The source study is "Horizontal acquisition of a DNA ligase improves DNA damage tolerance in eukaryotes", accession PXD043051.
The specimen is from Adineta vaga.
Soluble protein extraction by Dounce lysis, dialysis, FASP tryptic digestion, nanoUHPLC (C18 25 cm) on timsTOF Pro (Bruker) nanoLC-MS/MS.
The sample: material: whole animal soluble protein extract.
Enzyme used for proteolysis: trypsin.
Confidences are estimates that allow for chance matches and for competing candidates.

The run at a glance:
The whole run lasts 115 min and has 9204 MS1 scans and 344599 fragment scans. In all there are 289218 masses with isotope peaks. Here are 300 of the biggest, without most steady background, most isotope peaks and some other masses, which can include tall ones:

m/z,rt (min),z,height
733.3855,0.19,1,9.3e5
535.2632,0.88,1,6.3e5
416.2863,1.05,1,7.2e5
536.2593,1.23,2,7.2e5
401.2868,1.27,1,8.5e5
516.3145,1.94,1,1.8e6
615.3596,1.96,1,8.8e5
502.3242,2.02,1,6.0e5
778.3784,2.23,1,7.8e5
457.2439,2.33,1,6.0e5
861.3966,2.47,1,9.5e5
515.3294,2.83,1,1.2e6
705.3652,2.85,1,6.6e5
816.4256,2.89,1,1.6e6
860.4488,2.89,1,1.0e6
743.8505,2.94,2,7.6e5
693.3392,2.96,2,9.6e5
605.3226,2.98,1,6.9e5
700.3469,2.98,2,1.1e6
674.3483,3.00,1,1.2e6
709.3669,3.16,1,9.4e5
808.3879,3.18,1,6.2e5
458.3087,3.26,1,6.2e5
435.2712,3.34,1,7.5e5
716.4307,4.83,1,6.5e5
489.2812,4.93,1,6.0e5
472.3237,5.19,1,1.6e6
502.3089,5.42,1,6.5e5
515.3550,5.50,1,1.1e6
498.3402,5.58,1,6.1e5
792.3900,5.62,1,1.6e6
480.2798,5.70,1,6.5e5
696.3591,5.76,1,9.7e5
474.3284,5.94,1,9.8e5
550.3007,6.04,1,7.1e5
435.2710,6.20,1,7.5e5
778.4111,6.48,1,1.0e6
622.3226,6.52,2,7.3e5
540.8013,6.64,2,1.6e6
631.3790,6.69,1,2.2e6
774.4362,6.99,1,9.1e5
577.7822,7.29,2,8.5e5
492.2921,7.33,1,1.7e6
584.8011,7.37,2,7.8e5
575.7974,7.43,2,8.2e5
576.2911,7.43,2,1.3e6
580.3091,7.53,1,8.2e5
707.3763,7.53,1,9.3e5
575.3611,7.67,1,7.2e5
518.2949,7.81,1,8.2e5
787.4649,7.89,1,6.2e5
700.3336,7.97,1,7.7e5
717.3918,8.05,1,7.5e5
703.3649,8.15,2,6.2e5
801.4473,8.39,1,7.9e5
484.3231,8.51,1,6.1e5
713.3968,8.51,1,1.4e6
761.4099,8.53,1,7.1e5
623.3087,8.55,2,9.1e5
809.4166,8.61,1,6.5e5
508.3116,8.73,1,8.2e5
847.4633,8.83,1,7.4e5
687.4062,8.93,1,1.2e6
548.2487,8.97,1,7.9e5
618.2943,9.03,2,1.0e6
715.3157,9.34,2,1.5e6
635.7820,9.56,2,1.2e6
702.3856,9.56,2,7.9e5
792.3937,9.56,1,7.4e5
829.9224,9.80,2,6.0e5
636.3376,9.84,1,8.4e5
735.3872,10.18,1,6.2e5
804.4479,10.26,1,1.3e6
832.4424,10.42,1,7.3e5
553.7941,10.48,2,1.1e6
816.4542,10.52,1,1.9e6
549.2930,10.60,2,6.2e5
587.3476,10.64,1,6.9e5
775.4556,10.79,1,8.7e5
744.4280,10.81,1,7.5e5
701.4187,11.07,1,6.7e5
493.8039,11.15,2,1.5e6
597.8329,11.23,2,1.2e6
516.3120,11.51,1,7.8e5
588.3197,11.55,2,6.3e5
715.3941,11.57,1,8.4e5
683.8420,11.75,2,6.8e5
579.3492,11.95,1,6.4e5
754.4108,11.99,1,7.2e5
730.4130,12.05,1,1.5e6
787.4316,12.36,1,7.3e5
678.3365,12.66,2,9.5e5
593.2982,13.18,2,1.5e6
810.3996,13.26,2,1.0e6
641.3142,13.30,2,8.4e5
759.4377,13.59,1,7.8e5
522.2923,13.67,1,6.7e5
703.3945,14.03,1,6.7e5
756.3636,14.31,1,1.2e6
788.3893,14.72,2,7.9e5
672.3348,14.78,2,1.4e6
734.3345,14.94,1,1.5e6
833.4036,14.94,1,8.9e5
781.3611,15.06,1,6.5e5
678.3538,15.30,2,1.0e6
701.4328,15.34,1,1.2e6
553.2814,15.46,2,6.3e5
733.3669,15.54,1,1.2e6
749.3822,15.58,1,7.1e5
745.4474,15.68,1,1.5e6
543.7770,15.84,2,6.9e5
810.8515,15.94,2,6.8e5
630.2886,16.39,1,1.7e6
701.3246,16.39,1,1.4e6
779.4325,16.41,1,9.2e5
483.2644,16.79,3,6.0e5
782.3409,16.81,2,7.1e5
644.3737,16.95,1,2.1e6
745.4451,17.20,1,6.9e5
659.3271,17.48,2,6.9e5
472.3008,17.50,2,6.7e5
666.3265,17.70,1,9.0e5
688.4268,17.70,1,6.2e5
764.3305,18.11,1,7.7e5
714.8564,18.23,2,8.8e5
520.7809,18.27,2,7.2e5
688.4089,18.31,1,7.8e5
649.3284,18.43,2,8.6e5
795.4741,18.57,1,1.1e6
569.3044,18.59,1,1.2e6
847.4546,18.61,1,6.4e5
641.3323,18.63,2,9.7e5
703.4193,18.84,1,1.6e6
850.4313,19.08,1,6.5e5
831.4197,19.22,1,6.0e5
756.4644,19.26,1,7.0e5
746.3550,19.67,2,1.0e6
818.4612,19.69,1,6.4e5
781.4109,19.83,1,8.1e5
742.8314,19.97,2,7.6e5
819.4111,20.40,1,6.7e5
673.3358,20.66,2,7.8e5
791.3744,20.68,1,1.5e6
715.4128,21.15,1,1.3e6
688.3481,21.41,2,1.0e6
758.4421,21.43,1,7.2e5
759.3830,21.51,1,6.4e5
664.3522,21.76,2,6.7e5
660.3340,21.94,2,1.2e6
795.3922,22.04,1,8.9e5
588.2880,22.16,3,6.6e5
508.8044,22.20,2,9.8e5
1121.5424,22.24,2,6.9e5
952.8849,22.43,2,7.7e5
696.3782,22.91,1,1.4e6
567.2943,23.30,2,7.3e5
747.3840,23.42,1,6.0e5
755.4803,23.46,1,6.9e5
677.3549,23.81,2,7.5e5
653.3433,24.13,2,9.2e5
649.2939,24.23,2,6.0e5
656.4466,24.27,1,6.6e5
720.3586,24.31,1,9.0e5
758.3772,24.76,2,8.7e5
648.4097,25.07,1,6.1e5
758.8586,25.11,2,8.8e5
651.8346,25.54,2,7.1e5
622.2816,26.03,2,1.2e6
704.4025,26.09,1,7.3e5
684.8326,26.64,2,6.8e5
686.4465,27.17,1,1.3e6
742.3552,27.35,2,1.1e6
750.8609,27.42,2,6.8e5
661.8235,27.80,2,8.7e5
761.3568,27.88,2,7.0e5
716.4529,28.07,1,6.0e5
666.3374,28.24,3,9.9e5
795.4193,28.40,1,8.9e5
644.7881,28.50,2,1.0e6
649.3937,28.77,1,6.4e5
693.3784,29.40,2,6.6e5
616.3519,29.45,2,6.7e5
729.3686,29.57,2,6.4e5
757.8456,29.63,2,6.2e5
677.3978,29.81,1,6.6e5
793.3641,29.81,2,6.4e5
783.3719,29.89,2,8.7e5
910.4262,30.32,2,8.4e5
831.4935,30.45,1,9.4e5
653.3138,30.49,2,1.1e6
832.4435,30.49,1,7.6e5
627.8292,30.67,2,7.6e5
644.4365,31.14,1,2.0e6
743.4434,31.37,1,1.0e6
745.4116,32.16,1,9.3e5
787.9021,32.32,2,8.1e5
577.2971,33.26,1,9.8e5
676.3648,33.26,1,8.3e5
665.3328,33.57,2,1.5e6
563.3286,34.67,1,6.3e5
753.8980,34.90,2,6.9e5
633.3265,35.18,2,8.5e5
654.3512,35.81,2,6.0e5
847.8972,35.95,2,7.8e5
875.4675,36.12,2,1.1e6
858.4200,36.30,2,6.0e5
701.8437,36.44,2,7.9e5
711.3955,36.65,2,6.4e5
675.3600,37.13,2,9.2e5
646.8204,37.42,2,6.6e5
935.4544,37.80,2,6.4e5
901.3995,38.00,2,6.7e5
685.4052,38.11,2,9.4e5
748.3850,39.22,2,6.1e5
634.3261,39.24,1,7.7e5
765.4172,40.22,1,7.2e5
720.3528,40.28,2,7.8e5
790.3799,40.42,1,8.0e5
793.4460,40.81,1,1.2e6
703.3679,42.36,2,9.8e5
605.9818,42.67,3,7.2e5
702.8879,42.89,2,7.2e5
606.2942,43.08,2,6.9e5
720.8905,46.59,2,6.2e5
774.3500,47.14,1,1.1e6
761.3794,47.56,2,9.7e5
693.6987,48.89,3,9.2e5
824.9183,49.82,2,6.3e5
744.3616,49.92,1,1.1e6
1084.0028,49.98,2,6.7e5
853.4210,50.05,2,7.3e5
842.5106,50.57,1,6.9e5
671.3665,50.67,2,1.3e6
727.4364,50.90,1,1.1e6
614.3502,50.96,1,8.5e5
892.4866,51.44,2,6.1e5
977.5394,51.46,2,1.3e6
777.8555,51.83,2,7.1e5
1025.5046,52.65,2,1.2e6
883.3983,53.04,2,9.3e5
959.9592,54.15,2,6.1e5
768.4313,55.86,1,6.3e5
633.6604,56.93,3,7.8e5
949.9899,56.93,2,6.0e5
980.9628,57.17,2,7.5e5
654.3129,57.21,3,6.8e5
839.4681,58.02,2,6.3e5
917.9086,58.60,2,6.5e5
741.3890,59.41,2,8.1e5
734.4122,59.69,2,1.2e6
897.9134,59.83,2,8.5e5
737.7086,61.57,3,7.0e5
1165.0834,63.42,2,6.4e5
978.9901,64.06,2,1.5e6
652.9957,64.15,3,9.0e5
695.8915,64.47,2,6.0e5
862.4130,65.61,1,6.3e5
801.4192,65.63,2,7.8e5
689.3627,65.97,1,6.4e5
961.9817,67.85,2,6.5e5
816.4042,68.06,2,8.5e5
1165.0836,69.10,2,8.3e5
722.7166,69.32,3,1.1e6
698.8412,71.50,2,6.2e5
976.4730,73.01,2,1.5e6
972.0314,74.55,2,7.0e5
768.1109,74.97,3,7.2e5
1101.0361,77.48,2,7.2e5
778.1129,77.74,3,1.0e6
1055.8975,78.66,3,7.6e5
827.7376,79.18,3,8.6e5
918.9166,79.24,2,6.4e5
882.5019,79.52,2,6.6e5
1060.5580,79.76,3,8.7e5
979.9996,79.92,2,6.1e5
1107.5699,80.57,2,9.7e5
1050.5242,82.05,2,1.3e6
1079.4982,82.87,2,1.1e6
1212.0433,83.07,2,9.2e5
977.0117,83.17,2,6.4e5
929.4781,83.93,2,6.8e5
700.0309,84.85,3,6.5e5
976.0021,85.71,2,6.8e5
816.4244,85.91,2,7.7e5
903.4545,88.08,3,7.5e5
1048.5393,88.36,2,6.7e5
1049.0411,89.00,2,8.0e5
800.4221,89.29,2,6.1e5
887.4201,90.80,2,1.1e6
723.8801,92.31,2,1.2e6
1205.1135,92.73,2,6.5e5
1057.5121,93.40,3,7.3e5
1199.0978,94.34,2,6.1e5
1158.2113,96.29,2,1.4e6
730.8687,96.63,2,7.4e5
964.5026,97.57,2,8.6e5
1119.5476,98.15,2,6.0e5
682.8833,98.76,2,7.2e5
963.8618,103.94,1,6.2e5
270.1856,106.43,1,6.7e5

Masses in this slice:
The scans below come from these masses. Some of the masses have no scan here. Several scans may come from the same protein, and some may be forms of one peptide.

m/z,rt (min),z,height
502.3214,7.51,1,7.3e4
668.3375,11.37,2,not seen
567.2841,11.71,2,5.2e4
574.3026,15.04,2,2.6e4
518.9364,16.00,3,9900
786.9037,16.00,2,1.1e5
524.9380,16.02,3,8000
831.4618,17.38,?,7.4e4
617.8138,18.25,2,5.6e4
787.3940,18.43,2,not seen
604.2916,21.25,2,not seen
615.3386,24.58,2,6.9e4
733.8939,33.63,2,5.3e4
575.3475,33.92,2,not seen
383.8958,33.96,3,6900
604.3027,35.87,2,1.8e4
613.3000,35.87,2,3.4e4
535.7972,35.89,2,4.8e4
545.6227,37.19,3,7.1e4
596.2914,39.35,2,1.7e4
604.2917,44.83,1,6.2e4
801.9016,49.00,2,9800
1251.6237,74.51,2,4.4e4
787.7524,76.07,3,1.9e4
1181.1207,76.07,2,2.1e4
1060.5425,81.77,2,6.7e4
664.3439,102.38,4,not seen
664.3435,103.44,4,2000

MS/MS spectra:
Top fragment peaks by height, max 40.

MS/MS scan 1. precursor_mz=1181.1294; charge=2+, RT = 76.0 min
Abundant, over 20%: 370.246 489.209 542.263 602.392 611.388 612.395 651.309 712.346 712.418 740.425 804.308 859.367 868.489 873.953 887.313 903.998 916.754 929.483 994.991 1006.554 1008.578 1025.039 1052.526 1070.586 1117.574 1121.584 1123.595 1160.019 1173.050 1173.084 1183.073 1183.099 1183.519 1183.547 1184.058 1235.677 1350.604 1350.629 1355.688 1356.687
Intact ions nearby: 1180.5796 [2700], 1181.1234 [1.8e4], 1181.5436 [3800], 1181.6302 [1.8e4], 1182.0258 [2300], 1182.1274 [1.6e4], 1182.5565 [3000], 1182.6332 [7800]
Fragment assignments: 370.246 -> b3 | 611.388 -> b5 | 740.425 -> b6 | 868.489 -> b7 | 1006.554 -> y8 | 1121.584 -> y9 | 1355.688 -> b11
Ranking:
1) LKQQIEQMQIDYQNLLDIK 0.90
Protein: Lamin (XAT740_LOCUS21274, A0A814T7N2, Adineta ricciae)

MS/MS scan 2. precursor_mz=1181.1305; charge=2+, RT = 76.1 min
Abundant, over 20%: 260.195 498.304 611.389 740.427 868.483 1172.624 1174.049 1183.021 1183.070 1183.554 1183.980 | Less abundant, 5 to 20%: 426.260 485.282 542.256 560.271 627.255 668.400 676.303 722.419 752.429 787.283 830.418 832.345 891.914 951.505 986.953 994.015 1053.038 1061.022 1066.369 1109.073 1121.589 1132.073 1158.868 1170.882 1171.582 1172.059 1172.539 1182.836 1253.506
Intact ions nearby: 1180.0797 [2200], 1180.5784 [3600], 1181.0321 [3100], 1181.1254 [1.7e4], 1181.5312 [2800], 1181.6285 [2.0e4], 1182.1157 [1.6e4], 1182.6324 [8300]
The same precursor as scan 1 and at about the same time. Shared peaks include that scan's b5, b6, b7 and y9.
Fragment assignments: 260.195 -> y2 | 498.304 -> b4 | 611.389 -> b5 | 722.419 -> b6-H2O | 740.427 -> b6 | 868.483 -> b7 | 994.015 -> b16 2+ | 1121.589 -> y9
Ranking:
1) LKQQIEQMQIDYQNLLDIK 0.90
Protein: Lamin (XAT740_LOCUS21274, A0A814T7N2, Adineta ricciae)

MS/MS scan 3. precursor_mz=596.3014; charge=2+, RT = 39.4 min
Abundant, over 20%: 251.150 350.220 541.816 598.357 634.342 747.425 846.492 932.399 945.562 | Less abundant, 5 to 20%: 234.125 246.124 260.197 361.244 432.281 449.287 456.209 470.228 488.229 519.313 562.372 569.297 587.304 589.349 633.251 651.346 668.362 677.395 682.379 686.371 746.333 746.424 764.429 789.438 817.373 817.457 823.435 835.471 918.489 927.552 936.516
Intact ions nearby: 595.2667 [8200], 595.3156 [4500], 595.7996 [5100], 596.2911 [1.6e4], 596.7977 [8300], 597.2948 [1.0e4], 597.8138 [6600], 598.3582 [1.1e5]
Fragment assignments: no assignments
Ranking: no reliable match

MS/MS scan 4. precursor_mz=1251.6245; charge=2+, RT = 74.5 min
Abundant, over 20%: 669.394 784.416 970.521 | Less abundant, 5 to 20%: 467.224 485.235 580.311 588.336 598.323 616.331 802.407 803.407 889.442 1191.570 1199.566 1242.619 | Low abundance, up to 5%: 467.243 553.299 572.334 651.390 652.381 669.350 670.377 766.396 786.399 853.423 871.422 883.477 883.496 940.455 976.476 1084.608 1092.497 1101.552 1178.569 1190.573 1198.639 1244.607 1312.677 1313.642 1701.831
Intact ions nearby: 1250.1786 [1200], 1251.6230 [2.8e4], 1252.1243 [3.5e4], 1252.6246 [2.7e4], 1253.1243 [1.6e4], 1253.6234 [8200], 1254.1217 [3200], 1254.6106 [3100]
Fragment assignments: 485.235 -> b6-H2O | 588.336 -> a7 | 598.323 -> b7-H2O | 616.331 -> b7 | 651.390 -> y6-H2O | 669.394 -> y6 | 784.416 -> y7 | 802.407 -> b8 | 883.496 -> y8 | 889.442 -> b9 | 970.521 -> y9 | 976.476 -> b10 | 1101.552 -> y20 2+ | 1190.573 -> b12 | 1198.639 -> y11 | 1242.619 -> precursor-H2O 2+ | 1312.677 -> y12
Ranking:
1) AGATTTIWSSDVNDISVDPPTNLK 0.99
Protein: a variant or close relative of Lamin (XAT740_LOCUS21274, A0A814T7N2, Adineta ricciae)

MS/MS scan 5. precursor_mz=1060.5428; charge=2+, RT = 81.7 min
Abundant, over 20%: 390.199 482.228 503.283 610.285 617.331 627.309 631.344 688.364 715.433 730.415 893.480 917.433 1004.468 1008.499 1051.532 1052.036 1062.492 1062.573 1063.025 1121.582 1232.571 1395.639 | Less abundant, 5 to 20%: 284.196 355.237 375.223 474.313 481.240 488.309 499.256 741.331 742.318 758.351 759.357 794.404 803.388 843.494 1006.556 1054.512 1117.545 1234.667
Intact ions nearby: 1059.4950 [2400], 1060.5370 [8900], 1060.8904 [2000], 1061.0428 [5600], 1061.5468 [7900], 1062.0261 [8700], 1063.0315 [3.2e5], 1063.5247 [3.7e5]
Compared with scan 1, this peptide measures about 241.17 Da lighter. Shared peaks include that scan's y8 and y9. Moved by the same mass: scan 1's b6 to 499.256 (b4 here), b7 to 627.309 (b5 here).
Fragment assignments: 375.223 -> y3 | 481.240 -> b4-H2O | 482.228 -> b4-NH3 | 488.309 -> y4 | 499.256 -> b4 | 610.285 -> b5-NH3 | 627.309 -> b5 | 715.433 -> y6 | 758.351 -> b6 | 843.494 -> y7 | 1006.556 -> y8 | 1051.532 -> precursor-H2O 2+ | 1052.036 -> precursor-H2O 2+ isotope | 1121.582 -> y9 | 1234.667 -> y10
Ranking:
1) QQIEQMQIDYQNLLDIK 0.99
Protein: Lamin (XAT740_LOCUS21274, A0A814T7N2, Adineta ricciae)

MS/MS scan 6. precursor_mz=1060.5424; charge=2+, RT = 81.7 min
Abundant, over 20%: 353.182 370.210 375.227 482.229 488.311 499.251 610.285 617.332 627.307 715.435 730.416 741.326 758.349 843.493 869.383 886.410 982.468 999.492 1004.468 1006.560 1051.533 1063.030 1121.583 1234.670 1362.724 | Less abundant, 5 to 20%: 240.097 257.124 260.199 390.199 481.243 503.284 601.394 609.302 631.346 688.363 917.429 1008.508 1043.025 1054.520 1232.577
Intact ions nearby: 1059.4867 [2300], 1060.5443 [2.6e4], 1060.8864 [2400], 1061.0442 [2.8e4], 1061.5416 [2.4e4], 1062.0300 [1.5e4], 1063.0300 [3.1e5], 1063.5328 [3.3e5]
Same precursor as scan 5 and at about the same time. Recurring here: that scan's b6, y3, y4, y6, y7, y8, y9 and y10.
Fragment assignments: 240.097 -> b2-NH3 | 257.124 -> b2 | 260.199 -> y2 | 353.182 -> b3-NH3 | 370.210 -> b3 | 375.227 -> y3 | 481.243 -> b4-H2O | 482.229 -> b4-NH3 | 488.311 -> y4 | 499.251 -> b4 | 601.394 -> y5 | 609.302 -> b5-H2O | 610.285 -> b5-NH3 | 627.307 -> b5 | 715.435 -> y6 | 741.326 -> b6-NH3 | 758.349 -> b6 | 843.493 -> y7 | 869.383 -> b7-NH3 | 886.410 -> b7 | 982.468 -> b8-NH3 | 999.492 -> b8 | 1006.560 -> y8 | 1051.533 -> precursor-H2O 2+ | 1121.583 -> y9 | 1234.670 -> y10 | 1362.724 -> y11
Ranking:
1) QQIEQMQIDYQNLLDIK 0.99
Protein: Lamin (XAT740_LOCUS21274, A0A814T7N2, Adineta ricciae)

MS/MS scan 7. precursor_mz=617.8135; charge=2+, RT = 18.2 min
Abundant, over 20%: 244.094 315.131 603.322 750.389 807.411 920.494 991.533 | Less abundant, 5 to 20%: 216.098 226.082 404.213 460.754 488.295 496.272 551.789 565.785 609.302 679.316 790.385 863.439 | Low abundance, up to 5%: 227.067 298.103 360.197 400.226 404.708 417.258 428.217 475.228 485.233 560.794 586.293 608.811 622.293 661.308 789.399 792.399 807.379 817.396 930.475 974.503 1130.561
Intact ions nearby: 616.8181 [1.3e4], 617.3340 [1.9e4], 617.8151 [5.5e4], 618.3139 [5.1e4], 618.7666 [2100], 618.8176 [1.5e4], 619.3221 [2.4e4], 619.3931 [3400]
Fragment assignments: 216.098 -> a2 | 226.082 -> b2-H2O | 227.067 -> b2-NH3 | 244.094 -> b2 | 298.103 -> b3-NH3 | 315.131 -> b3 | 400.226 -> y3-NH3 | 404.213 -> y7 2+ | 417.258 -> y3 | 428.217 -> b4 | 460.754 -> y8 2+ | 485.233 -> b5 | 488.295 -> y4 | 496.272 -> y9 2+ | 551.789 -> y10-H2O 2+ | 560.794 -> y10 2+ | 586.293 -> y5-NH3 | 603.322 -> y5 | 608.811 -> precursor-H2O 2+ | 609.302 -> precursor-NH3 2+ | 750.389 -> y6 | 789.399 -> y7-H2O | 790.385 -> y7-NH3 | 807.411 -> y7 | 920.494 -> y8 | 974.503 -> y9-NH3 | 991.533 -> y9
Ranking:
1) NEALGFDANRK 0.99
Protein: a variant or close relative of Lamin (XAT740_LOCUS21274, A0A814T7N2, Adineta ricciae)

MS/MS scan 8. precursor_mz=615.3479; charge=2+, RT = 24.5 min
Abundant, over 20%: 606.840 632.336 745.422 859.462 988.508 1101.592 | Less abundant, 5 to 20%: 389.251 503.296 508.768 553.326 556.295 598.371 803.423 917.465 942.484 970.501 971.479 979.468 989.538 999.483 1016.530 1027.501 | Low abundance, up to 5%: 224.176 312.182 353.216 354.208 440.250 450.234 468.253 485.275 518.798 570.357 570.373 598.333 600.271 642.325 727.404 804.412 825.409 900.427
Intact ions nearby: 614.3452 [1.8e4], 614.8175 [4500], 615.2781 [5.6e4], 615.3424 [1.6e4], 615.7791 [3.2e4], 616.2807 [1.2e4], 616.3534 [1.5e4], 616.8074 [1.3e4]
Fragment assignments: 224.176 -> b2-H2O | 353.216 -> b3-H2O | 354.208 -> b3-NH3 | 389.251 -> y3 | 468.253 -> b4-NH3 | 485.275 -> b4 | 503.296 -> y4 | 606.840 -> precursor-NH3 2+ | 632.336 -> y5 | 727.404 -> b6 | 745.422 -> y6 | 859.462 -> y7 | 942.484 -> b8 | 970.501 -> y8-H2O | 971.479 -> y8-NH3 | 988.508 -> y8 | 1101.592 -> y9
Ranking:
1) KIENLENTIR 0.99
Protein: Lamin (XAT740_LOCUS21274, A0A814T7N2, Adineta ricciae)

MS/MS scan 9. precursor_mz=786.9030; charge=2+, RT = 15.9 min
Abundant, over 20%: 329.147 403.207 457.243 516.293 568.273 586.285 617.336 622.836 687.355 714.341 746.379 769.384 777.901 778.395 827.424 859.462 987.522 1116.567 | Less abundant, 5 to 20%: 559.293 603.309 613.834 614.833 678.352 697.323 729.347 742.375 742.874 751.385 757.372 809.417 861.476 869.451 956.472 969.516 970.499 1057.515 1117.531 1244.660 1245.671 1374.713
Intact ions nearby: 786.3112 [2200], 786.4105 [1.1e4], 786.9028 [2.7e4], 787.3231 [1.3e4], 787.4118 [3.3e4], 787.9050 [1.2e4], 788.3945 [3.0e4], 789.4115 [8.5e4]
Fragment assignments: 329.147 -> b3 | 403.207 -> y3 | 457.243 -> b4 | 516.293 -> y4 | 568.273 -> b5-H2O | 586.285 -> b5 | 613.834 -> y10-H2O 2+ | 617.336 -> y5 | 622.836 -> y10 2+ | 678.352 -> y11-H2O 2+ | 687.355 -> y11 2+ | 697.323 -> b6-NH3 | 714.341 -> b6 | 729.347 -> y6-NH3 | 742.375 -> y12-H2O 2+ | 742.874 -> y12-NH3 2+ | 746.379 -> y6 | 751.385 -> y12 2+ | 777.901 -> precursor-H2O 2+ | 778.395 -> precursor-NH3 2+ | 809.417 -> b7-H2O | 827.424 -> b7 | 859.462 -> y7 | 956.472 -> b8 | 969.516 -> y8-H2O | 970.499 -> y8-NH3 | 987.522 -> y8 | 1057.515 -> b9 | 1116.567 -> y9 | 1244.660 -> y10 | 1245.671 -> y10 isotope
Ranking:
1) AQEKEQLETLNNR 0.99
Protein: Lamin (XAT740_LOCUS21274, A0A814T7N2, Adineta ricciae)

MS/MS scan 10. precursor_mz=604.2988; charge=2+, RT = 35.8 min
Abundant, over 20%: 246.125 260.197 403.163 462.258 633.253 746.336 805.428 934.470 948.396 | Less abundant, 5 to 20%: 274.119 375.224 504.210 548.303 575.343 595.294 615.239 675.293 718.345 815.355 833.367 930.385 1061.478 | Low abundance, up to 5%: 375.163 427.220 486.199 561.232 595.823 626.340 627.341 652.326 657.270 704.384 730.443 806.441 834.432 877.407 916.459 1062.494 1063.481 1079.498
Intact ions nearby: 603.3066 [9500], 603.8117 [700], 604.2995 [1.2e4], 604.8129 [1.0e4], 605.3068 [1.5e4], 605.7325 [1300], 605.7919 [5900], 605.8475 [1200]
Fragment assignments: 260.197 -> y2 | 274.119 -> b2-H2O | 375.163 -> a3 | 375.224 -> y3 | 403.163 -> b3 | 462.258 -> y4 | 486.199 -> b4-H2O | 504.210 -> b4 | 575.343 -> y5 | 595.294 -> precursor-H2O 2+ | 615.239 -> b5-H2O | 633.253 -> b5 | 704.384 -> y6 | 718.345 -> a6 | 746.336 -> b6 | 805.428 -> y7 | 815.355 -> b7-H2O | 833.367 -> b7 | 916.459 -> y8 | 930.385 -> b8-H2O | 948.396 -> b8 | 1061.478 -> b9 | 1062.494 -> y9-NH3
Ranking:
1) QYE[-18.0106]TELSDLK 0.40
Protein: a variant or close relative of Lamin (XAT740_LOCUS21274, A0A814T7N2, Adineta ricciae), if the peptide is right

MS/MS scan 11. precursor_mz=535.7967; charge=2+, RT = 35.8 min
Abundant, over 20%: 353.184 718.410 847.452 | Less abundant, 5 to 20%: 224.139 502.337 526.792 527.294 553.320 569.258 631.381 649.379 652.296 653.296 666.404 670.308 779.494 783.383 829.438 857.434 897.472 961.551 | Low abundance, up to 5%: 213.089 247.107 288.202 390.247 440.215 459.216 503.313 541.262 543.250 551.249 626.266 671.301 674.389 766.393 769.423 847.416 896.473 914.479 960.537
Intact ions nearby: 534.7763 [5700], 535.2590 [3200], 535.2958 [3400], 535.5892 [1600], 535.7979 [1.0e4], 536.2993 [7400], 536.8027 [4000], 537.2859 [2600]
Fragment assignments: no assignments
Ranking: unassigned

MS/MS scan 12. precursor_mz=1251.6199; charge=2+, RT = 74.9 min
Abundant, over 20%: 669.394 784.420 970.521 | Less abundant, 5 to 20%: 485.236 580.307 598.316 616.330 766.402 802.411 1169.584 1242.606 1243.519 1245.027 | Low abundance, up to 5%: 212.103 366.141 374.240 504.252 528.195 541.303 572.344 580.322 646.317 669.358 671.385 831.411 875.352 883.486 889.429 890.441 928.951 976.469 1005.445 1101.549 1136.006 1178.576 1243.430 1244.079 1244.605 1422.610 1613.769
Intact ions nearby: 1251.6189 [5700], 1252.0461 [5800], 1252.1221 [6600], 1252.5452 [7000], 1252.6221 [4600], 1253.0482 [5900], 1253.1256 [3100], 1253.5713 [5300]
The same precursor as scan 4 and at about the same time. Recurring here: that scan's b7, b8, b10, y6, y7, y8, y9 and y20 2+.
Fragment assignments: 374.240 -> y3 | 485.236 -> b6-H2O | 572.344 -> y5 | 598.316 -> b7-H2O | 616.330 -> b7 | 669.394 -> y6 | 766.402 -> y7-H2O | 784.420 -> y7 | 802.411 -> b8 | 883.486 -> y8 | 970.521 -> y9 | 976.469 -> b10 | 1101.549 -> y20 2+ | 1178.576 -> y22-H2O 2+ | 1242.606 -> precursor-H2O 2+
Ranking:
1) AGATTTIWSSDVNDISVDPPTNLK 0.90
Protein: a variant or close relative of Lamin (XAT740_LOCUS21274, A0A814T7N2, Adineta ricciae)

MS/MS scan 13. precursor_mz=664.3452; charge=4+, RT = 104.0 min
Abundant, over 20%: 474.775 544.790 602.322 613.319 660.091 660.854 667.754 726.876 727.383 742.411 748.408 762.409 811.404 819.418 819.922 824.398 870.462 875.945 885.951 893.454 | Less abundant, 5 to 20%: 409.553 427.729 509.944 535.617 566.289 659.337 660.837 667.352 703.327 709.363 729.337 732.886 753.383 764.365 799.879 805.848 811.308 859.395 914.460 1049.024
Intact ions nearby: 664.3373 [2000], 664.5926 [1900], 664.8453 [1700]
Fragment assignments: 544.790 -> y9 2+ | 566.289 -> b9 2+ | 613.319 -> y10 2+ | 660.091 -> precursor-NH3 4+ | 726.876 -> y12 2+ | 727.383 -> y12 2+ isotope | 742.411 -> b6 | 753.383 -> y13-H2O 2+ | 762.409 -> y13 2+ | 819.418 -> y14 2+ | 819.922 -> y14 2+ isotope | 870.462 -> b7
Ranking:
1) TLREELQFNAQVHETAIDEVRR 0.90
Protein: a variant or close relative of Lamin (XAT740_LOCUS21274, A0A814T7N2, Adineta ricciae)

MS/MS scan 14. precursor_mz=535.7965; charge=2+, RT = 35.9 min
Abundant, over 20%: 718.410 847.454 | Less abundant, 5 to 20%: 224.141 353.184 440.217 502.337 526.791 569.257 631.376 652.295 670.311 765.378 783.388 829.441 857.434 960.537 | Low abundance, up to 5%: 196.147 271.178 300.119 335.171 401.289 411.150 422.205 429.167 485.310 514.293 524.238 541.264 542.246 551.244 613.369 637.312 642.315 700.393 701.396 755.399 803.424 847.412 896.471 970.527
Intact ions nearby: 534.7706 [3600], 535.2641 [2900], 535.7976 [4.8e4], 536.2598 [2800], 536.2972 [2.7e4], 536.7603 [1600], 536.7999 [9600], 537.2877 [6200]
Fragment assignments: no assignments
Ranking: unidentified

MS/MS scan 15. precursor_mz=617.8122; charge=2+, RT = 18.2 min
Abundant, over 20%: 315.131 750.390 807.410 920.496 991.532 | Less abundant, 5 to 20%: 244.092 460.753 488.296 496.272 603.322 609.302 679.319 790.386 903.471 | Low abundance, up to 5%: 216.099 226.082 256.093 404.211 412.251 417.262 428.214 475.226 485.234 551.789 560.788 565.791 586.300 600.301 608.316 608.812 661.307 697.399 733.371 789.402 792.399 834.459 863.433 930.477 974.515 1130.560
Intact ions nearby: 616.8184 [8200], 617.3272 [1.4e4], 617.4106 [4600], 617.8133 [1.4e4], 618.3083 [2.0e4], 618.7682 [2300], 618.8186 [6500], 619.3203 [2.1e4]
The same precursor as scan 7 and at about the same time. The peaks in common include scan 7's y6, y7, y7 2+, y8, y8 2+, y9, y9 2+ and y10 2+.
Fragment assignments: 216.099 -> a2 | 226.082 -> b2-H2O | 244.092 -> b2 | 315.131 -> b3 | 404.211 -> y7 2+ | 417.262 -> y3 | 428.214 -> b4 | 460.753 -> y8 2+ | 485.234 -> b5 | 488.296 -> y4 | 496.272 -> y9 2+ | 551.789 -> y10-H2O 2+ | 560.788 -> y10 2+ | 586.300 -> y5-NH3 | 603.322 -> y5 | 608.812 -> precursor-H2O 2+ | 609.302 -> precursor-NH3 2+ | 733.371 -> y6-NH3 | 750.390 -> y6 | 789.402 -> y7-H2O | 790.386 -> y7-NH3 | 807.410 -> y7 | 903.471 -> y8-NH3 | 920.496 -> y8 | 974.515 -> y9-NH3 | 991.532 -> y9
Ranking:
1) NEALGFDANRK 0.99
Protein: a variant or close relative of Lamin (XAT740_LOCUS21274, A0A814T7N2, Adineta ricciae)

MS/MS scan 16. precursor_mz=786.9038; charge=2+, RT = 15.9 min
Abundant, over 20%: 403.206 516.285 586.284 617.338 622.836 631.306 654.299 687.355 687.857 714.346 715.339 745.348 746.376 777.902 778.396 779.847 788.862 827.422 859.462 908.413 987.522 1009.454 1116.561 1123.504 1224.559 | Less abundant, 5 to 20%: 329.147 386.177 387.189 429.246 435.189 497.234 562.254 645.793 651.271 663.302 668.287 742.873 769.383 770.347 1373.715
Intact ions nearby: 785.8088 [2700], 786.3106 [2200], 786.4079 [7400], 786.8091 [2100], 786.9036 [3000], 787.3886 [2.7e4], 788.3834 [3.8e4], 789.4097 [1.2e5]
Same precursor as scan 9 and at about the same time. Shared peaks include scan 9's y4, y5, y6, y7, y8, y9, y10 2+ and y11 2+.
Fragment assignments: 329.147 -> b3 | 386.177 -> y3-NH3 | 387.189 -> internal EKE | 403.206 -> y3 | 516.285 -> y4 | 586.284 -> b5 | 617.338 -> y5 | 622.836 -> y10 2+ | 687.355 -> y11 2+ | 687.857 -> y11 2+ isotope | 714.346 -> b6 | 742.873 -> y12-NH3 2+ | 746.376 -> y6 | 777.902 -> precursor-H2O 2+ | 778.396 -> precursor-NH3 2+ | 827.422 -> b7 | 859.462 -> y7 | 987.522 -> y8 | 1116.561 -> y9 | 1373.715 -> y11
Ranking:
1) AQEKEQLETLNNR 0.99
Protein: Lamin (XAT740_LOCUS21274, A0A814T7N2, Adineta ricciae)

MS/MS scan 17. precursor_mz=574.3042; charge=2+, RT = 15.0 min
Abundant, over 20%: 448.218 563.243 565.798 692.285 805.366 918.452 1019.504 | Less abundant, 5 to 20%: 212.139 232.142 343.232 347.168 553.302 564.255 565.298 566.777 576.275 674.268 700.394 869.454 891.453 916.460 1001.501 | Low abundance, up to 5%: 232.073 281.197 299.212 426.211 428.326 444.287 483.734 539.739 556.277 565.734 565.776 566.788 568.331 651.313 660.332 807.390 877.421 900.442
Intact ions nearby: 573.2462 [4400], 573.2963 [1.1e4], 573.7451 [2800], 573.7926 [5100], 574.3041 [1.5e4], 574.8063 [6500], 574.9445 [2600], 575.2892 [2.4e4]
Fragment assignments: 212.139 -> b2-H2O | 232.142 -> y2 | 343.232 -> b3 | 448.218 -> y4 | 563.243 -> y5 | 565.298 -> precursor-H2O 2+ | 565.798 -> precursor-NH3 2+ | 568.331 -> b5-NH3 | 674.268 -> y6-H2O | 692.285 -> y6 | 700.394 -> b6 | 805.366 -> y7 | 900.442 -> y8-H2O | 916.460 -> b8 | 918.452 -> y8 | 1001.501 -> y9-H2O | 1019.504 -> y9
Ranking:
1) KTILEDSEGR 0.99
Protein: a variant or close relative of Lamin (XAT740_LOCUS21274, A0A814T7N2, Adineta ricciae)

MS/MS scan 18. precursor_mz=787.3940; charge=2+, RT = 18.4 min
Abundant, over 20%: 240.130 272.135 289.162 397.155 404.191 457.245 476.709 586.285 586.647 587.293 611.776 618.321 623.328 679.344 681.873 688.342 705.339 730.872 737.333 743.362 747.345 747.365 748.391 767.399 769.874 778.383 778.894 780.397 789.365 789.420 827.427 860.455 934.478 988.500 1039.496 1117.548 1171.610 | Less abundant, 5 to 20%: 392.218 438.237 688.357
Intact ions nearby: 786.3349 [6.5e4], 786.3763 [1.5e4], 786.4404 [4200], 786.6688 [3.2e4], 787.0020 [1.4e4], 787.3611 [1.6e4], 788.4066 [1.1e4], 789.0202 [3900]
Relative to scan 16, this peptide measures about 0.98 Da heavier. The peaks in common include that scan's b5 and b7. Shifted by that mass: scan 16's y3 to 404.191, y5 to 618.321, y6 to 747.365, y7 to 860.455, y8 to 988.500.
Fragment assignments: 272.135 -> y2-NH3 | 289.162 -> y2 | 404.191 -> y3 | 457.245 -> b4 | 586.285 -> b5 | 618.321 -> y5 | 623.328 -> y10 2+ | 679.344 -> y11-NH3 2+ | 743.362 -> y12-NH3 2+ | 747.365 -> y6 | 778.383 -> precursor-H2O 2+ | 778.894 -> precursor-NH3 2+ | 827.427 -> b7 | 860.455 -> y7 | 988.500 -> y8 | 1039.496 -> b9-H2O | 1117.548 -> y9
Ranking:
1) AQEKEQLETLN[+0.9840]NR 0.95
Protein: Lamin (XAT740_LOCUS21274, A0A814T7N2, Adineta ricciae)

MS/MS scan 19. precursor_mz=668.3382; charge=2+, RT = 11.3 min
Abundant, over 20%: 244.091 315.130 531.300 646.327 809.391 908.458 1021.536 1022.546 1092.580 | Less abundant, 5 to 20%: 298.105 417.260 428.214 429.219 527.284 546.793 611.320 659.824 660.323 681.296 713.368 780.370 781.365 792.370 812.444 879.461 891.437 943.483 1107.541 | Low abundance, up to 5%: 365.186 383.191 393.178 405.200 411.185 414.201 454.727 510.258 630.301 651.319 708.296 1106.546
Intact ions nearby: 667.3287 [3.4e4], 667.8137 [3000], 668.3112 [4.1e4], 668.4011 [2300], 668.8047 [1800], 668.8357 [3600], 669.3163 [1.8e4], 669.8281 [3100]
Fragment assignments: 244.091 -> b2 | 298.105 -> b3-NH3 | 315.130 -> b3 | 405.200 -> y6 2+ | 411.185 -> b4-NH3 | 417.260 -> y3 | 428.214 -> b4 | 510.258 -> b5-NH3 | 527.284 -> b5 | 531.300 -> y4 | 546.793 -> y9 2+ | 611.320 -> y10 2+ | 646.327 -> y5 | 659.824 -> precursor-NH3 2+ | 792.370 -> y6-NH3 | 809.391 -> y6 | 891.437 -> y7-NH3 | 908.458 -> y7 | 1021.536 -> y8 | 1022.546 -> y8 isotope | 1092.580 -> y9
Ranking:
1) NEALVYDNNRK 0.99
Protein: Lamin (XAT740_LOCUS21274, A0A814T7N2, Adineta ricciae)

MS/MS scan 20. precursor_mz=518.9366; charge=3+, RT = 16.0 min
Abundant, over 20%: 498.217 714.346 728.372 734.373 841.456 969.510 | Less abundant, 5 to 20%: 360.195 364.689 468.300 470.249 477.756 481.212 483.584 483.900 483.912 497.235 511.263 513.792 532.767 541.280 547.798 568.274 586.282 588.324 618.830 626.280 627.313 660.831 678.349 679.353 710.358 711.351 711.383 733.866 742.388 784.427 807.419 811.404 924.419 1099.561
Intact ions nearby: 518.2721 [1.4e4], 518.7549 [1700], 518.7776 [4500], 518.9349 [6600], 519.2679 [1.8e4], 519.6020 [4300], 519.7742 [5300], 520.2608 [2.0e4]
Fragment assignments: 364.689 -> y6 2+ | 568.274 -> b5-H2O | 586.282 -> b5 | 678.349 -> y11 2+ | 710.358 -> y6-H2O | 711.351 -> y6-NH3 | 714.346 -> b6 | 728.372 -> y6 | 733.866 -> y12-NH3 2+ | 734.373 -> y12-NH3 2+ isotope | 742.388 -> y12 2+ | 841.456 -> y7 | 969.510 -> y8
Ranking:
1) AQEKEQLET[-18.0106]LNNR 0.25
2) AQEKEQLE[-18.0106]TLNNR 0.10
Protein: Lamin (XAT740_LOCUS21274, A0A814T7N2, Adineta ricciae), if the peptide is right

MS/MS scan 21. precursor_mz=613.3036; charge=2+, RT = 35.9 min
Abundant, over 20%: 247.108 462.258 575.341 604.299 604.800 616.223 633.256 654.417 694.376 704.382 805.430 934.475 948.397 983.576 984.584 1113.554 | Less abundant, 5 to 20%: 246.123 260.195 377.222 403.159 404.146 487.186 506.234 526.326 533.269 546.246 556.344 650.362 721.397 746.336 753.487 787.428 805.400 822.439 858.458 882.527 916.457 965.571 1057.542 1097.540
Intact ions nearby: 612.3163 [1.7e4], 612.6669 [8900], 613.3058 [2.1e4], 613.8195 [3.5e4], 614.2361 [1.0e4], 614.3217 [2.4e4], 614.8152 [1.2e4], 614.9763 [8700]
Fragment assignments: 260.195 -> y2 | 403.159 -> b3-H2O | 404.146 -> b3-NH3 | 462.258 -> y4 | 575.341 -> y5 | 604.299 -> precursor-H2O 2+ | 604.800 -> precursor-H2O 2+ isotope | 633.256 -> b5-H2O | 704.382 -> y6 | 746.336 -> b6-H2O | 787.428 -> y7-H2O | 805.430 -> y7 | 916.457 -> y8-H2O | 934.475 -> y8 | 948.397 -> b8-H2O | 1097.540 -> y9
Ranking:
1) QYETELSDLK 0.99
Protein: a variant or close relative of Lamin (XAT740_LOCUS21274, A0A814T7N2, Adineta ricciae)

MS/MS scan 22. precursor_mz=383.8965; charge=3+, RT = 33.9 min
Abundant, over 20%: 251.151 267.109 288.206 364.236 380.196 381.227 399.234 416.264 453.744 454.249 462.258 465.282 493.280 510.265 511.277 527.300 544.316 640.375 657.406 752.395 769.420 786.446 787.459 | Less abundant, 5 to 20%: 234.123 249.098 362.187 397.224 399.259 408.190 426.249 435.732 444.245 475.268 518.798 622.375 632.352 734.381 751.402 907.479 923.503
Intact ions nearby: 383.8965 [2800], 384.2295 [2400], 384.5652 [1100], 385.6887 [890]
Fragment assignments: 249.098 -> internal HE-H2O | 251.151 -> internal LH | 267.109 -> internal HE | 288.206 -> y2 | 364.236 -> b3 | 380.196 -> internal LHE | 399.234 -> y3-NH3 | 416.264 -> y3 | 453.744 -> y7-NH3 2+ | 462.258 -> y7 2+ | 465.282 -> a4 | 475.268 -> b4-H2O | 493.280 -> b4 | 518.798 -> y8 2+ | 527.300 -> y4-NH3 | 544.316 -> y4 | 640.375 -> y5-NH3 | 657.406 -> y5 | 769.420 -> y6-NH3 | 786.446 -> y6 | 923.503 -> y7
Ranking:
1) LLHELQQLR 0.99
Protein: Lamin (XAT740_LOCUS21274, A0A814T7N2, Adineta ricciae)

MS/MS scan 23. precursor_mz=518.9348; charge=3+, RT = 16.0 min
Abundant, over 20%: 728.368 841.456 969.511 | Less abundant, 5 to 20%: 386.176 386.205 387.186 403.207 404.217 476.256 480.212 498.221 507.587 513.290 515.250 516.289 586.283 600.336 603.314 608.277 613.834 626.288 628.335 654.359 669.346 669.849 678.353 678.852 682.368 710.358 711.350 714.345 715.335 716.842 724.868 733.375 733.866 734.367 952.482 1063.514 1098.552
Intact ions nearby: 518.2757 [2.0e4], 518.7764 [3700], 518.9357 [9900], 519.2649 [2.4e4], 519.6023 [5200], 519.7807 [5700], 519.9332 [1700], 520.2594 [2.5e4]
Against scan 9, this peptide measures about 18.01 Da lighter. The peaks in common include that scan's b5, b6, y3 and y4. Shifted by that mass, divided by the ion's charge: scan 9's y6 to 728.368, y7 to 841.456, y8 to 969.511, y9 to 1098.552, y10 2+ to 613.834.
Fragment assignments: 386.176 -> y3-NH3 | 386.205 -> internal QEK | 387.186 -> internal EKE | 403.207 -> y3 | 476.256 -> y8-H2O 2+ | 515.250 -> internal QEKE | 516.289 -> y4 | 586.283 -> b5 | 613.834 -> y10 2+ | 669.346 -> y11-H2O 2+ | 669.849 -> y11-NH3 2+ | 678.353 -> y11 2+ | 678.852 -> y11 2+ isotope | 710.358 -> y6-H2O | 711.350 -> y6-NH3 | 714.345 -> b6 | 728.368 -> y6 | 733.375 -> y12-H2O 2+ | 733.866 -> y12-NH3 2+ | 734.367 -> y12-NH3 2+ isotope | 841.456 -> y7 | 952.482 -> y8-NH3 | 969.511 -> y8 | 1098.552 -> y9
Ranking:
1) AQEKEQLET[-18.0106]LNNR 0.60
2) AQEKEQLE[-18.0106]TLNNR 0.30
Protein: Lamin (XAT740_LOCUS21274, A0A814T7N2, Adineta ricciae)

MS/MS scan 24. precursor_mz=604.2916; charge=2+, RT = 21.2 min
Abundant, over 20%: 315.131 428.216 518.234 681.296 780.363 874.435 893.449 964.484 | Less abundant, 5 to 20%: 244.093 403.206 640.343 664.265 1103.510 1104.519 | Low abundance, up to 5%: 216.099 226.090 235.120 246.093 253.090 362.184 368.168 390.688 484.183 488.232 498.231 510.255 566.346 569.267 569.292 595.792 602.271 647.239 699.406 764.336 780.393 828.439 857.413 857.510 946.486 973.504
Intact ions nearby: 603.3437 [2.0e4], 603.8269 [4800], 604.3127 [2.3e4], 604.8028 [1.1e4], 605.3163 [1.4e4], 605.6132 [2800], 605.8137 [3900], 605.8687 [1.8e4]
Against scan 19, the neutral mass is about 128.09 Da lighter. The peaks in common include that scan's b2, b3 and b4. Shifted by that mass: that scan's y4 to 403.206 (y3 here), y5 to 518.234 (y4 here), y6 to 681.296 (y5 here), y7 to 780.363 (y6 here), y8 to 893.449 (y7 here).
Fragment assignments: 216.099 -> a2 | 244.093 -> b2 | 315.131 -> b3 | 390.688 -> y6 2+ | 403.206 -> y3 | 428.216 -> b4 | 510.255 -> b5-NH3 | 518.234 -> y4 | 664.265 -> y5-NH3 | 681.296 -> y5 | 780.363 -> y6 | 893.449 -> y7 | 946.486 -> y8-H2O | 964.484 -> y8
Ranking:
1) NEALVYDNNR 0.99
Protein: Lamin (XAT740_LOCUS21274, A0A814T7N2, Adineta ricciae)

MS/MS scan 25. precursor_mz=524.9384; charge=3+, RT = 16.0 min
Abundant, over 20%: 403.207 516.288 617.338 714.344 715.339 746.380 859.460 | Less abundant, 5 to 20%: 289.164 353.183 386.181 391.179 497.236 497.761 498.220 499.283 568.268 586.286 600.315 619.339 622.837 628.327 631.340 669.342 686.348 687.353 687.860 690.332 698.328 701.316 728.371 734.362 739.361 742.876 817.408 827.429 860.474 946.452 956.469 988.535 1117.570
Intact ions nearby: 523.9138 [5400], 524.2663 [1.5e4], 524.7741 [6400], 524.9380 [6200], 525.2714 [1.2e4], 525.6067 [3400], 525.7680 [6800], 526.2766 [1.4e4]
The same neutral mass as scan 16, in a different charge state and at about the same time. Recurring here: that scan's b7, y3, y4, y5, y6, y7, y10 2+ and y11 2+.
Fragment assignments: 289.164 -> y2 | 386.181 -> y3-NH3 | 403.207 -> y3 | 516.288 -> y4 | 568.268 -> b5-H2O | 586.286 -> b5 | 600.315 -> y5-NH3 | 617.338 -> y5 | 622.837 -> y10 2+ | 686.348 -> a6 | 687.353 -> y11 2+ | 687.860 -> y11 2+ isotope | 714.344 -> b6 | 728.371 -> y6-H2O | 742.876 -> y12-NH3 2+ | 746.380 -> y6 | 827.429 -> b7 | 859.460 -> y7 | 956.469 -> b8
Ranking:
1) AQEKEQLETLNNR 0.99
Protein: Lamin (XAT740_LOCUS21274, A0A814T7N2, Adineta ricciae)

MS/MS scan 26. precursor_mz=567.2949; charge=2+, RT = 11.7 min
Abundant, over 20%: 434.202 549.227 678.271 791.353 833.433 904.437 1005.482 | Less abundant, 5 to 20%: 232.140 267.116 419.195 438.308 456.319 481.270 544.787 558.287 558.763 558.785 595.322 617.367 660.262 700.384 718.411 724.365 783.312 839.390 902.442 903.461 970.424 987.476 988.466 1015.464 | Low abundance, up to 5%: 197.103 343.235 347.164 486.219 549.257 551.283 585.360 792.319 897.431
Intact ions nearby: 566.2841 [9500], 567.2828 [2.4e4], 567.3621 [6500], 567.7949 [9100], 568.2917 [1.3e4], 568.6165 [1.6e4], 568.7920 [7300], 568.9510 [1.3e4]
Fragment assignments: 232.140 -> y2 | 343.235 -> b3 | 347.164 -> y3 | 434.202 -> y4 | 438.308 -> b4-H2O | 456.319 -> b4 | 549.227 -> y5 | 558.287 -> precursor-H2O 2+ | 558.785 -> precursor-NH3 2+ | 585.360 -> b5 | 660.262 -> y6-H2O | 678.271 -> y6 | 700.384 -> b6 | 791.353 -> y7 | 902.442 -> b8 | 904.437 -> y8 | 987.476 -> y9-H2O | 988.466 -> y9-NH3 | 1005.482 -> y9
Ranking:
1) KTILEDSDGR 0.99
Protein: a variant or close relative of Lamin (XAT740_LOCUS21274, A0A814T7N2, Adineta ricciae)

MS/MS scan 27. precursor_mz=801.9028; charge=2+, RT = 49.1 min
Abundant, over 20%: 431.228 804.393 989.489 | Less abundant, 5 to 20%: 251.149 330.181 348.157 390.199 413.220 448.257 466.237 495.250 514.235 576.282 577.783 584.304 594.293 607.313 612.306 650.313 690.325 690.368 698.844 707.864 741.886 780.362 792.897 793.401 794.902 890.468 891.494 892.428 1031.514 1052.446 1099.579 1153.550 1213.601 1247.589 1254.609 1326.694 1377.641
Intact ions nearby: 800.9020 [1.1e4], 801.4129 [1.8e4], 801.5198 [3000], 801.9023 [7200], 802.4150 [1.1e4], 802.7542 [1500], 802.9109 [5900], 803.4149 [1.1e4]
Fragment assignments: 390.199 -> y4 | 607.313 -> b10 2+ | 698.844 -> b12-NH3 2+ | 792.897 -> precursor-H2O 2+ | 793.401 -> precursor-NH3 2+ | 1031.514 -> y9 | 1099.579 -> b9 | 1213.601 -> b10 | 1247.589 -> y11 | 1326.694 -> b11
Ranking:
1) LLESEEERLNISGN 0.80
Protein: a variant or close relative of Lamin (XAT740_LOCUS21274, A0A814T7N2, Adineta ricciae), if the peptide is right

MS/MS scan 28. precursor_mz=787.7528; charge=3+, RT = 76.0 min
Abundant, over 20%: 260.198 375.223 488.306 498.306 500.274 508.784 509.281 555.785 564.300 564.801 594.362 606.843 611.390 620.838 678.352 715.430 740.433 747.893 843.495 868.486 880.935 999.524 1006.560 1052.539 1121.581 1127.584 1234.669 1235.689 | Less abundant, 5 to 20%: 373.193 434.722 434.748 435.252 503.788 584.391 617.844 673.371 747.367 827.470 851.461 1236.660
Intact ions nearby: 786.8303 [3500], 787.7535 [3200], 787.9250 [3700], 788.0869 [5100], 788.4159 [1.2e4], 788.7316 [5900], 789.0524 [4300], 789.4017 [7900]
The same neutral mass as scan 1, at another charge and at about the same time. Shared peaks include that scan's b5, b6, b7, y8 and y9.
Fragment assignments: 260.198 -> y2 | 373.193 -> internal MQI | 375.223 -> y3 | 434.748 -> b7 2+ | 488.306 -> y4 | 498.306 -> b4 | 500.274 -> b8 2+ | 503.788 -> y8 2+ | 555.785 -> b9-NH3 2+ | 564.300 -> b9 2+ | 564.801 -> b9 2+ isotope | 594.362 -> b5-NH3 | 611.390 -> b5 | 617.844 -> y10 2+ | 620.838 -> b10 2+ | 678.352 -> b11 2+ | 715.430 -> y6 | 740.433 -> b6 | 843.495 -> y7 | 851.461 -> b7-NH3 | 868.486 -> b7 | 880.935 -> b14 2+ | 999.524 -> b8 | 1006.560 -> y8 | 1121.581 -> y9 | 1127.584 -> b9 | 1234.669 -> y10
Ranking:
1) LKQQIEQMQIDYQNLLDIK 0.99
Protein: Lamin (XAT740_LOCUS21274, A0A814T7N2, Adineta ricciae)

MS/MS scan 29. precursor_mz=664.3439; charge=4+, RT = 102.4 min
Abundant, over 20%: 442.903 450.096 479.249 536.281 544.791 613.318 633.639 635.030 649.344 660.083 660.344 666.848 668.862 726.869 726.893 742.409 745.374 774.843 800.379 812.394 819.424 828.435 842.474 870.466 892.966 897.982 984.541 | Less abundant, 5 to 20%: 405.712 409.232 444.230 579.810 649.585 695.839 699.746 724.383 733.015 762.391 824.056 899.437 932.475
Same precursor as scan 13, but 2 min earlier. Recurring here: scan 13's b6, b7, y9 2+, y10 2+, y12 2+, y13 2+ and y14 2+.
Fragment assignments: 536.281 -> y9-NH3 2+ | 544.791 -> y9 2+ | 613.318 -> y10 2+ | 660.083 -> precursor-NH3 4+ | 726.893 -> y12 2+ | 742.409 -> b6 | 762.391 -> y13 2+ | 819.424 -> y14 2+ | 842.474 -> a7 | 870.466 -> b7 | 892.966 -> y15 2+
Ranking:
1) TLREELQFNAQVHETAIDEVRR 0.90
Protein: a variant or close relative of Lamin (XAT740_LOCUS21274, A0A814T7N2, Adineta ricciae)

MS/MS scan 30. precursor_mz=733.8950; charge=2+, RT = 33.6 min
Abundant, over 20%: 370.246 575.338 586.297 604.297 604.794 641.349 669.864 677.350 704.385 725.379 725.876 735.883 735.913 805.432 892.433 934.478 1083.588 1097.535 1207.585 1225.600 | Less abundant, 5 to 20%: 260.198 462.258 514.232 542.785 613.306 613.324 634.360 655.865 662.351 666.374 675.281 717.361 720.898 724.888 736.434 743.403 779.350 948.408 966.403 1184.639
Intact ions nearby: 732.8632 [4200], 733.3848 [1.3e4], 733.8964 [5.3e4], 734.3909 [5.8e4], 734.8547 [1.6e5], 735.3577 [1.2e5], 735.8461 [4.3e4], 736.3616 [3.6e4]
Relative to scan 21, this peptide measures about 241.18 Da heavier. Shared peaks include scan 21's y2, y4, y5, y6, y7, y8 and y9.
Fragment assignments: 260.198 -> y2 | 370.246 -> b3 | 462.258 -> y4 | 575.338 -> y5 | 604.297 -> b10 2+ | 604.794 -> y10-NH3 2+ | 613.306 -> y10 2+ | 634.360 -> a5 | 662.351 -> b5 | 677.350 -> y11 2+ | 704.385 -> y6 | 724.888 -> precursor-H2O 2+ | 725.379 -> precursor-NH3 2+ | 805.432 -> y7 | 934.478 -> y8 | 1097.535 -> y9 | 1207.585 -> b10 | 1225.600 -> y10
Ranking:
1) LKQYETELSDLK 0.99
Protein: a variant or close relative of Lamin (XAT740_LOCUS21274, A0A814T7N2, Adineta ricciae)

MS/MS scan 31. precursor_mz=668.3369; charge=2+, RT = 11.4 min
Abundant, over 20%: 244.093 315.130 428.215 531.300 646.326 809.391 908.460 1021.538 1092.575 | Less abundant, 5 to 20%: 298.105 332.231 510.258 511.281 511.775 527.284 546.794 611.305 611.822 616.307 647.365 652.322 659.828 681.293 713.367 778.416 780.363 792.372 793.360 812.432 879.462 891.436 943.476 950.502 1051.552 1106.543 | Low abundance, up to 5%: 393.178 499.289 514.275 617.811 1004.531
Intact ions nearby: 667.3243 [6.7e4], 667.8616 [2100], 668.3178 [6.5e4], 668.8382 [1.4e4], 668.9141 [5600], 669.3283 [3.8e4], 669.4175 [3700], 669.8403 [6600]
The same precursor as scan 19 and at about the same time. Recurring here: scan 19's b5, y4, y5, y6, y7, y8, y9 and y9 2+.
Fragment assignments: 244.093 -> b2 | 298.105 -> b3-NH3 | 315.130 -> b3 | 428.215 -> b4 | 499.289 -> a5 | 510.258 -> b5-NH3 | 511.281 -> y8 2+ | 514.275 -> y4-NH3 | 527.284 -> b5 | 531.300 -> y4 | 546.794 -> y9 2+ | 646.326 -> y5 | 659.828 -> precursor-NH3 2+ | 792.372 -> y6-NH3 | 809.391 -> y6 | 891.436 -> y7-NH3 | 908.460 -> y7 | 1021.538 -> y8 | 1092.575 -> y9
Ranking:
1) NEALVYDNNRK 0.99
Protein: Lamin (XAT740_LOCUS21274, A0A814T7N2, Adineta ricciae)

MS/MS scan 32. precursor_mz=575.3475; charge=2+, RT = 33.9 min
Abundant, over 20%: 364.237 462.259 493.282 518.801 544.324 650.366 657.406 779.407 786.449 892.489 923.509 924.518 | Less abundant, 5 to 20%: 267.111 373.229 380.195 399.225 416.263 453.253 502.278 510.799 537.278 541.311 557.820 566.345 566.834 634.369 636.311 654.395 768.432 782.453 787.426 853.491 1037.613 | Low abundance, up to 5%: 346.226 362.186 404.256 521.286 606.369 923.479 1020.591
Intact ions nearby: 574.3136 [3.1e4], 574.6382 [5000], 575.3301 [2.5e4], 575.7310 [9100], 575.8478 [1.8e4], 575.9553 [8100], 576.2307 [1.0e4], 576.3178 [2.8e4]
The same neutral mass as scan 22, in a different charge state and at about the same time. Shared peaks include scan 22's b4, y3, y4, y5, y6, y7, y7 2+ and y8 2+.
Fragment assignments: 267.111 -> internal HE | 346.226 -> b3-H2O | 362.186 -> internal LHE-H2O | 364.237 -> b3 | 380.195 -> internal LHE | 416.263 -> y3 | 453.253 -> y7-H2O 2+ | 462.259 -> y7 2+ | 493.282 -> b4 | 518.801 -> y8 2+ | 544.324 -> y4 | 566.345 -> precursor-H2O 2+ | 566.834 -> precursor-NH3 2+ | 606.369 -> b5 | 657.406 -> y5 | 768.432 -> y6-H2O | 786.449 -> y6 | 923.509 -> y7
Ranking:
1) LLHELQQLR 0.90
Protein: Lamin (XAT740_LOCUS21274, A0A814T7N2, Adineta ricciae)
Apparently also in the isolation window: MKLELAQYR [z=2] - 373.229 -> b3 | 537.278 -> y4 | 650.366 -> y5 | 779.407 -> y6 | 892.489 -> y7 | 1020.591 -> y8

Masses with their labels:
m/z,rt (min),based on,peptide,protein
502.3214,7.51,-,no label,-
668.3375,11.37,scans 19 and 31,NEALVYDNNRK,Lamin (A0A814T7N2)
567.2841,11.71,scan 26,KTILEDSDGR,a variant or close relative of Lamin (A0A814T7N2)
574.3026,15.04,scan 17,KTILEDSEGR,a variant or close relative of Lamin (A0A814T7N2)
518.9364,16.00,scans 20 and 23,AQEKEQLET[-18.0106]LNNR (site uncertain),Lamin (A0A814T7N2)
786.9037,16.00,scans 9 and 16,AQEKEQLETLNNR,Lamin (A0A814T7N2)
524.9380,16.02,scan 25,AQEKEQLETLNNR,Lamin (A0A814T7N2)
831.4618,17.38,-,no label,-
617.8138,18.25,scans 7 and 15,NEALGFDANRK,a variant or close relative of Lamin (A0A814T7N2)
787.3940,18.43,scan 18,AQEKEQLETLN[+0.9840]NR,Lamin (A0A814T7N2)
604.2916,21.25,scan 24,NEALVYDNNR,Lamin (A0A814T7N2)
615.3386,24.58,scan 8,KIENLENTIR,Lamin (A0A814T7N2)
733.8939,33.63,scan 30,LKQYETELSDLK,a variant or close relative of Lamin (A0A814T7N2)
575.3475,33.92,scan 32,LLHELQQLR,Lamin (A0A814T7N2)
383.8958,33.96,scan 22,LLHELQQLR,Lamin (A0A814T7N2)
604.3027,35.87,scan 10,QYE[-18.0106]TELSDLK (only a guess),"a variant or close relative of Lamin (A0A814T7N2), if the peptide is right"
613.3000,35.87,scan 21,QYETELSDLK,a variant or close relative of Lamin (A0A814T7N2)
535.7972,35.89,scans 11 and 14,no label,-
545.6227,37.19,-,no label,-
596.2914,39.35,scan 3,no label,-
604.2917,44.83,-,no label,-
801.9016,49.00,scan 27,LLESEEERLNISGN (uncertain),"a variant or close relative of Lamin (A0A814T7N2), if the peptide is right"
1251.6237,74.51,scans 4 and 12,AGATTTIWSSDVNDISVDPPTNLK,a variant or close relative of Lamin (A0A814T7N2)
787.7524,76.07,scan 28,LKQQIEQMQIDYQNLLDIK,Lamin (A0A814T7N2)
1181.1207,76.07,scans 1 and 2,LKQQIEQMQIDYQNLLDIK,Lamin (A0A814T7N2)
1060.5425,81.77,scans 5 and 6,QQIEQMQIDYQNLLDIK,Lamin (A0A814T7N2)
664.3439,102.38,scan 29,TLREELQFNAQVHETAIDEVRR,a variant or close relative of Lamin (A0A814T7N2)
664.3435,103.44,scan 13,TLREELQFNAQVHETAIDEVRR,a variant or close relative of Lamin (A0A814T7N2)

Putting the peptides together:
- Scans 1, 2, 4, 5, 6, 7, 8, 9, 12, 13, 15, 16, 17, 18, 19, 21, 22, 23, 24, 25, 26, 28, 29, 30, 31 and 32: 14 peptides of Lamin (XAT740_LOCUS21274, A0A814T7N2, Adineta ricciae) or of its close relatives. Scans 10, 20 and 27 may belong here too.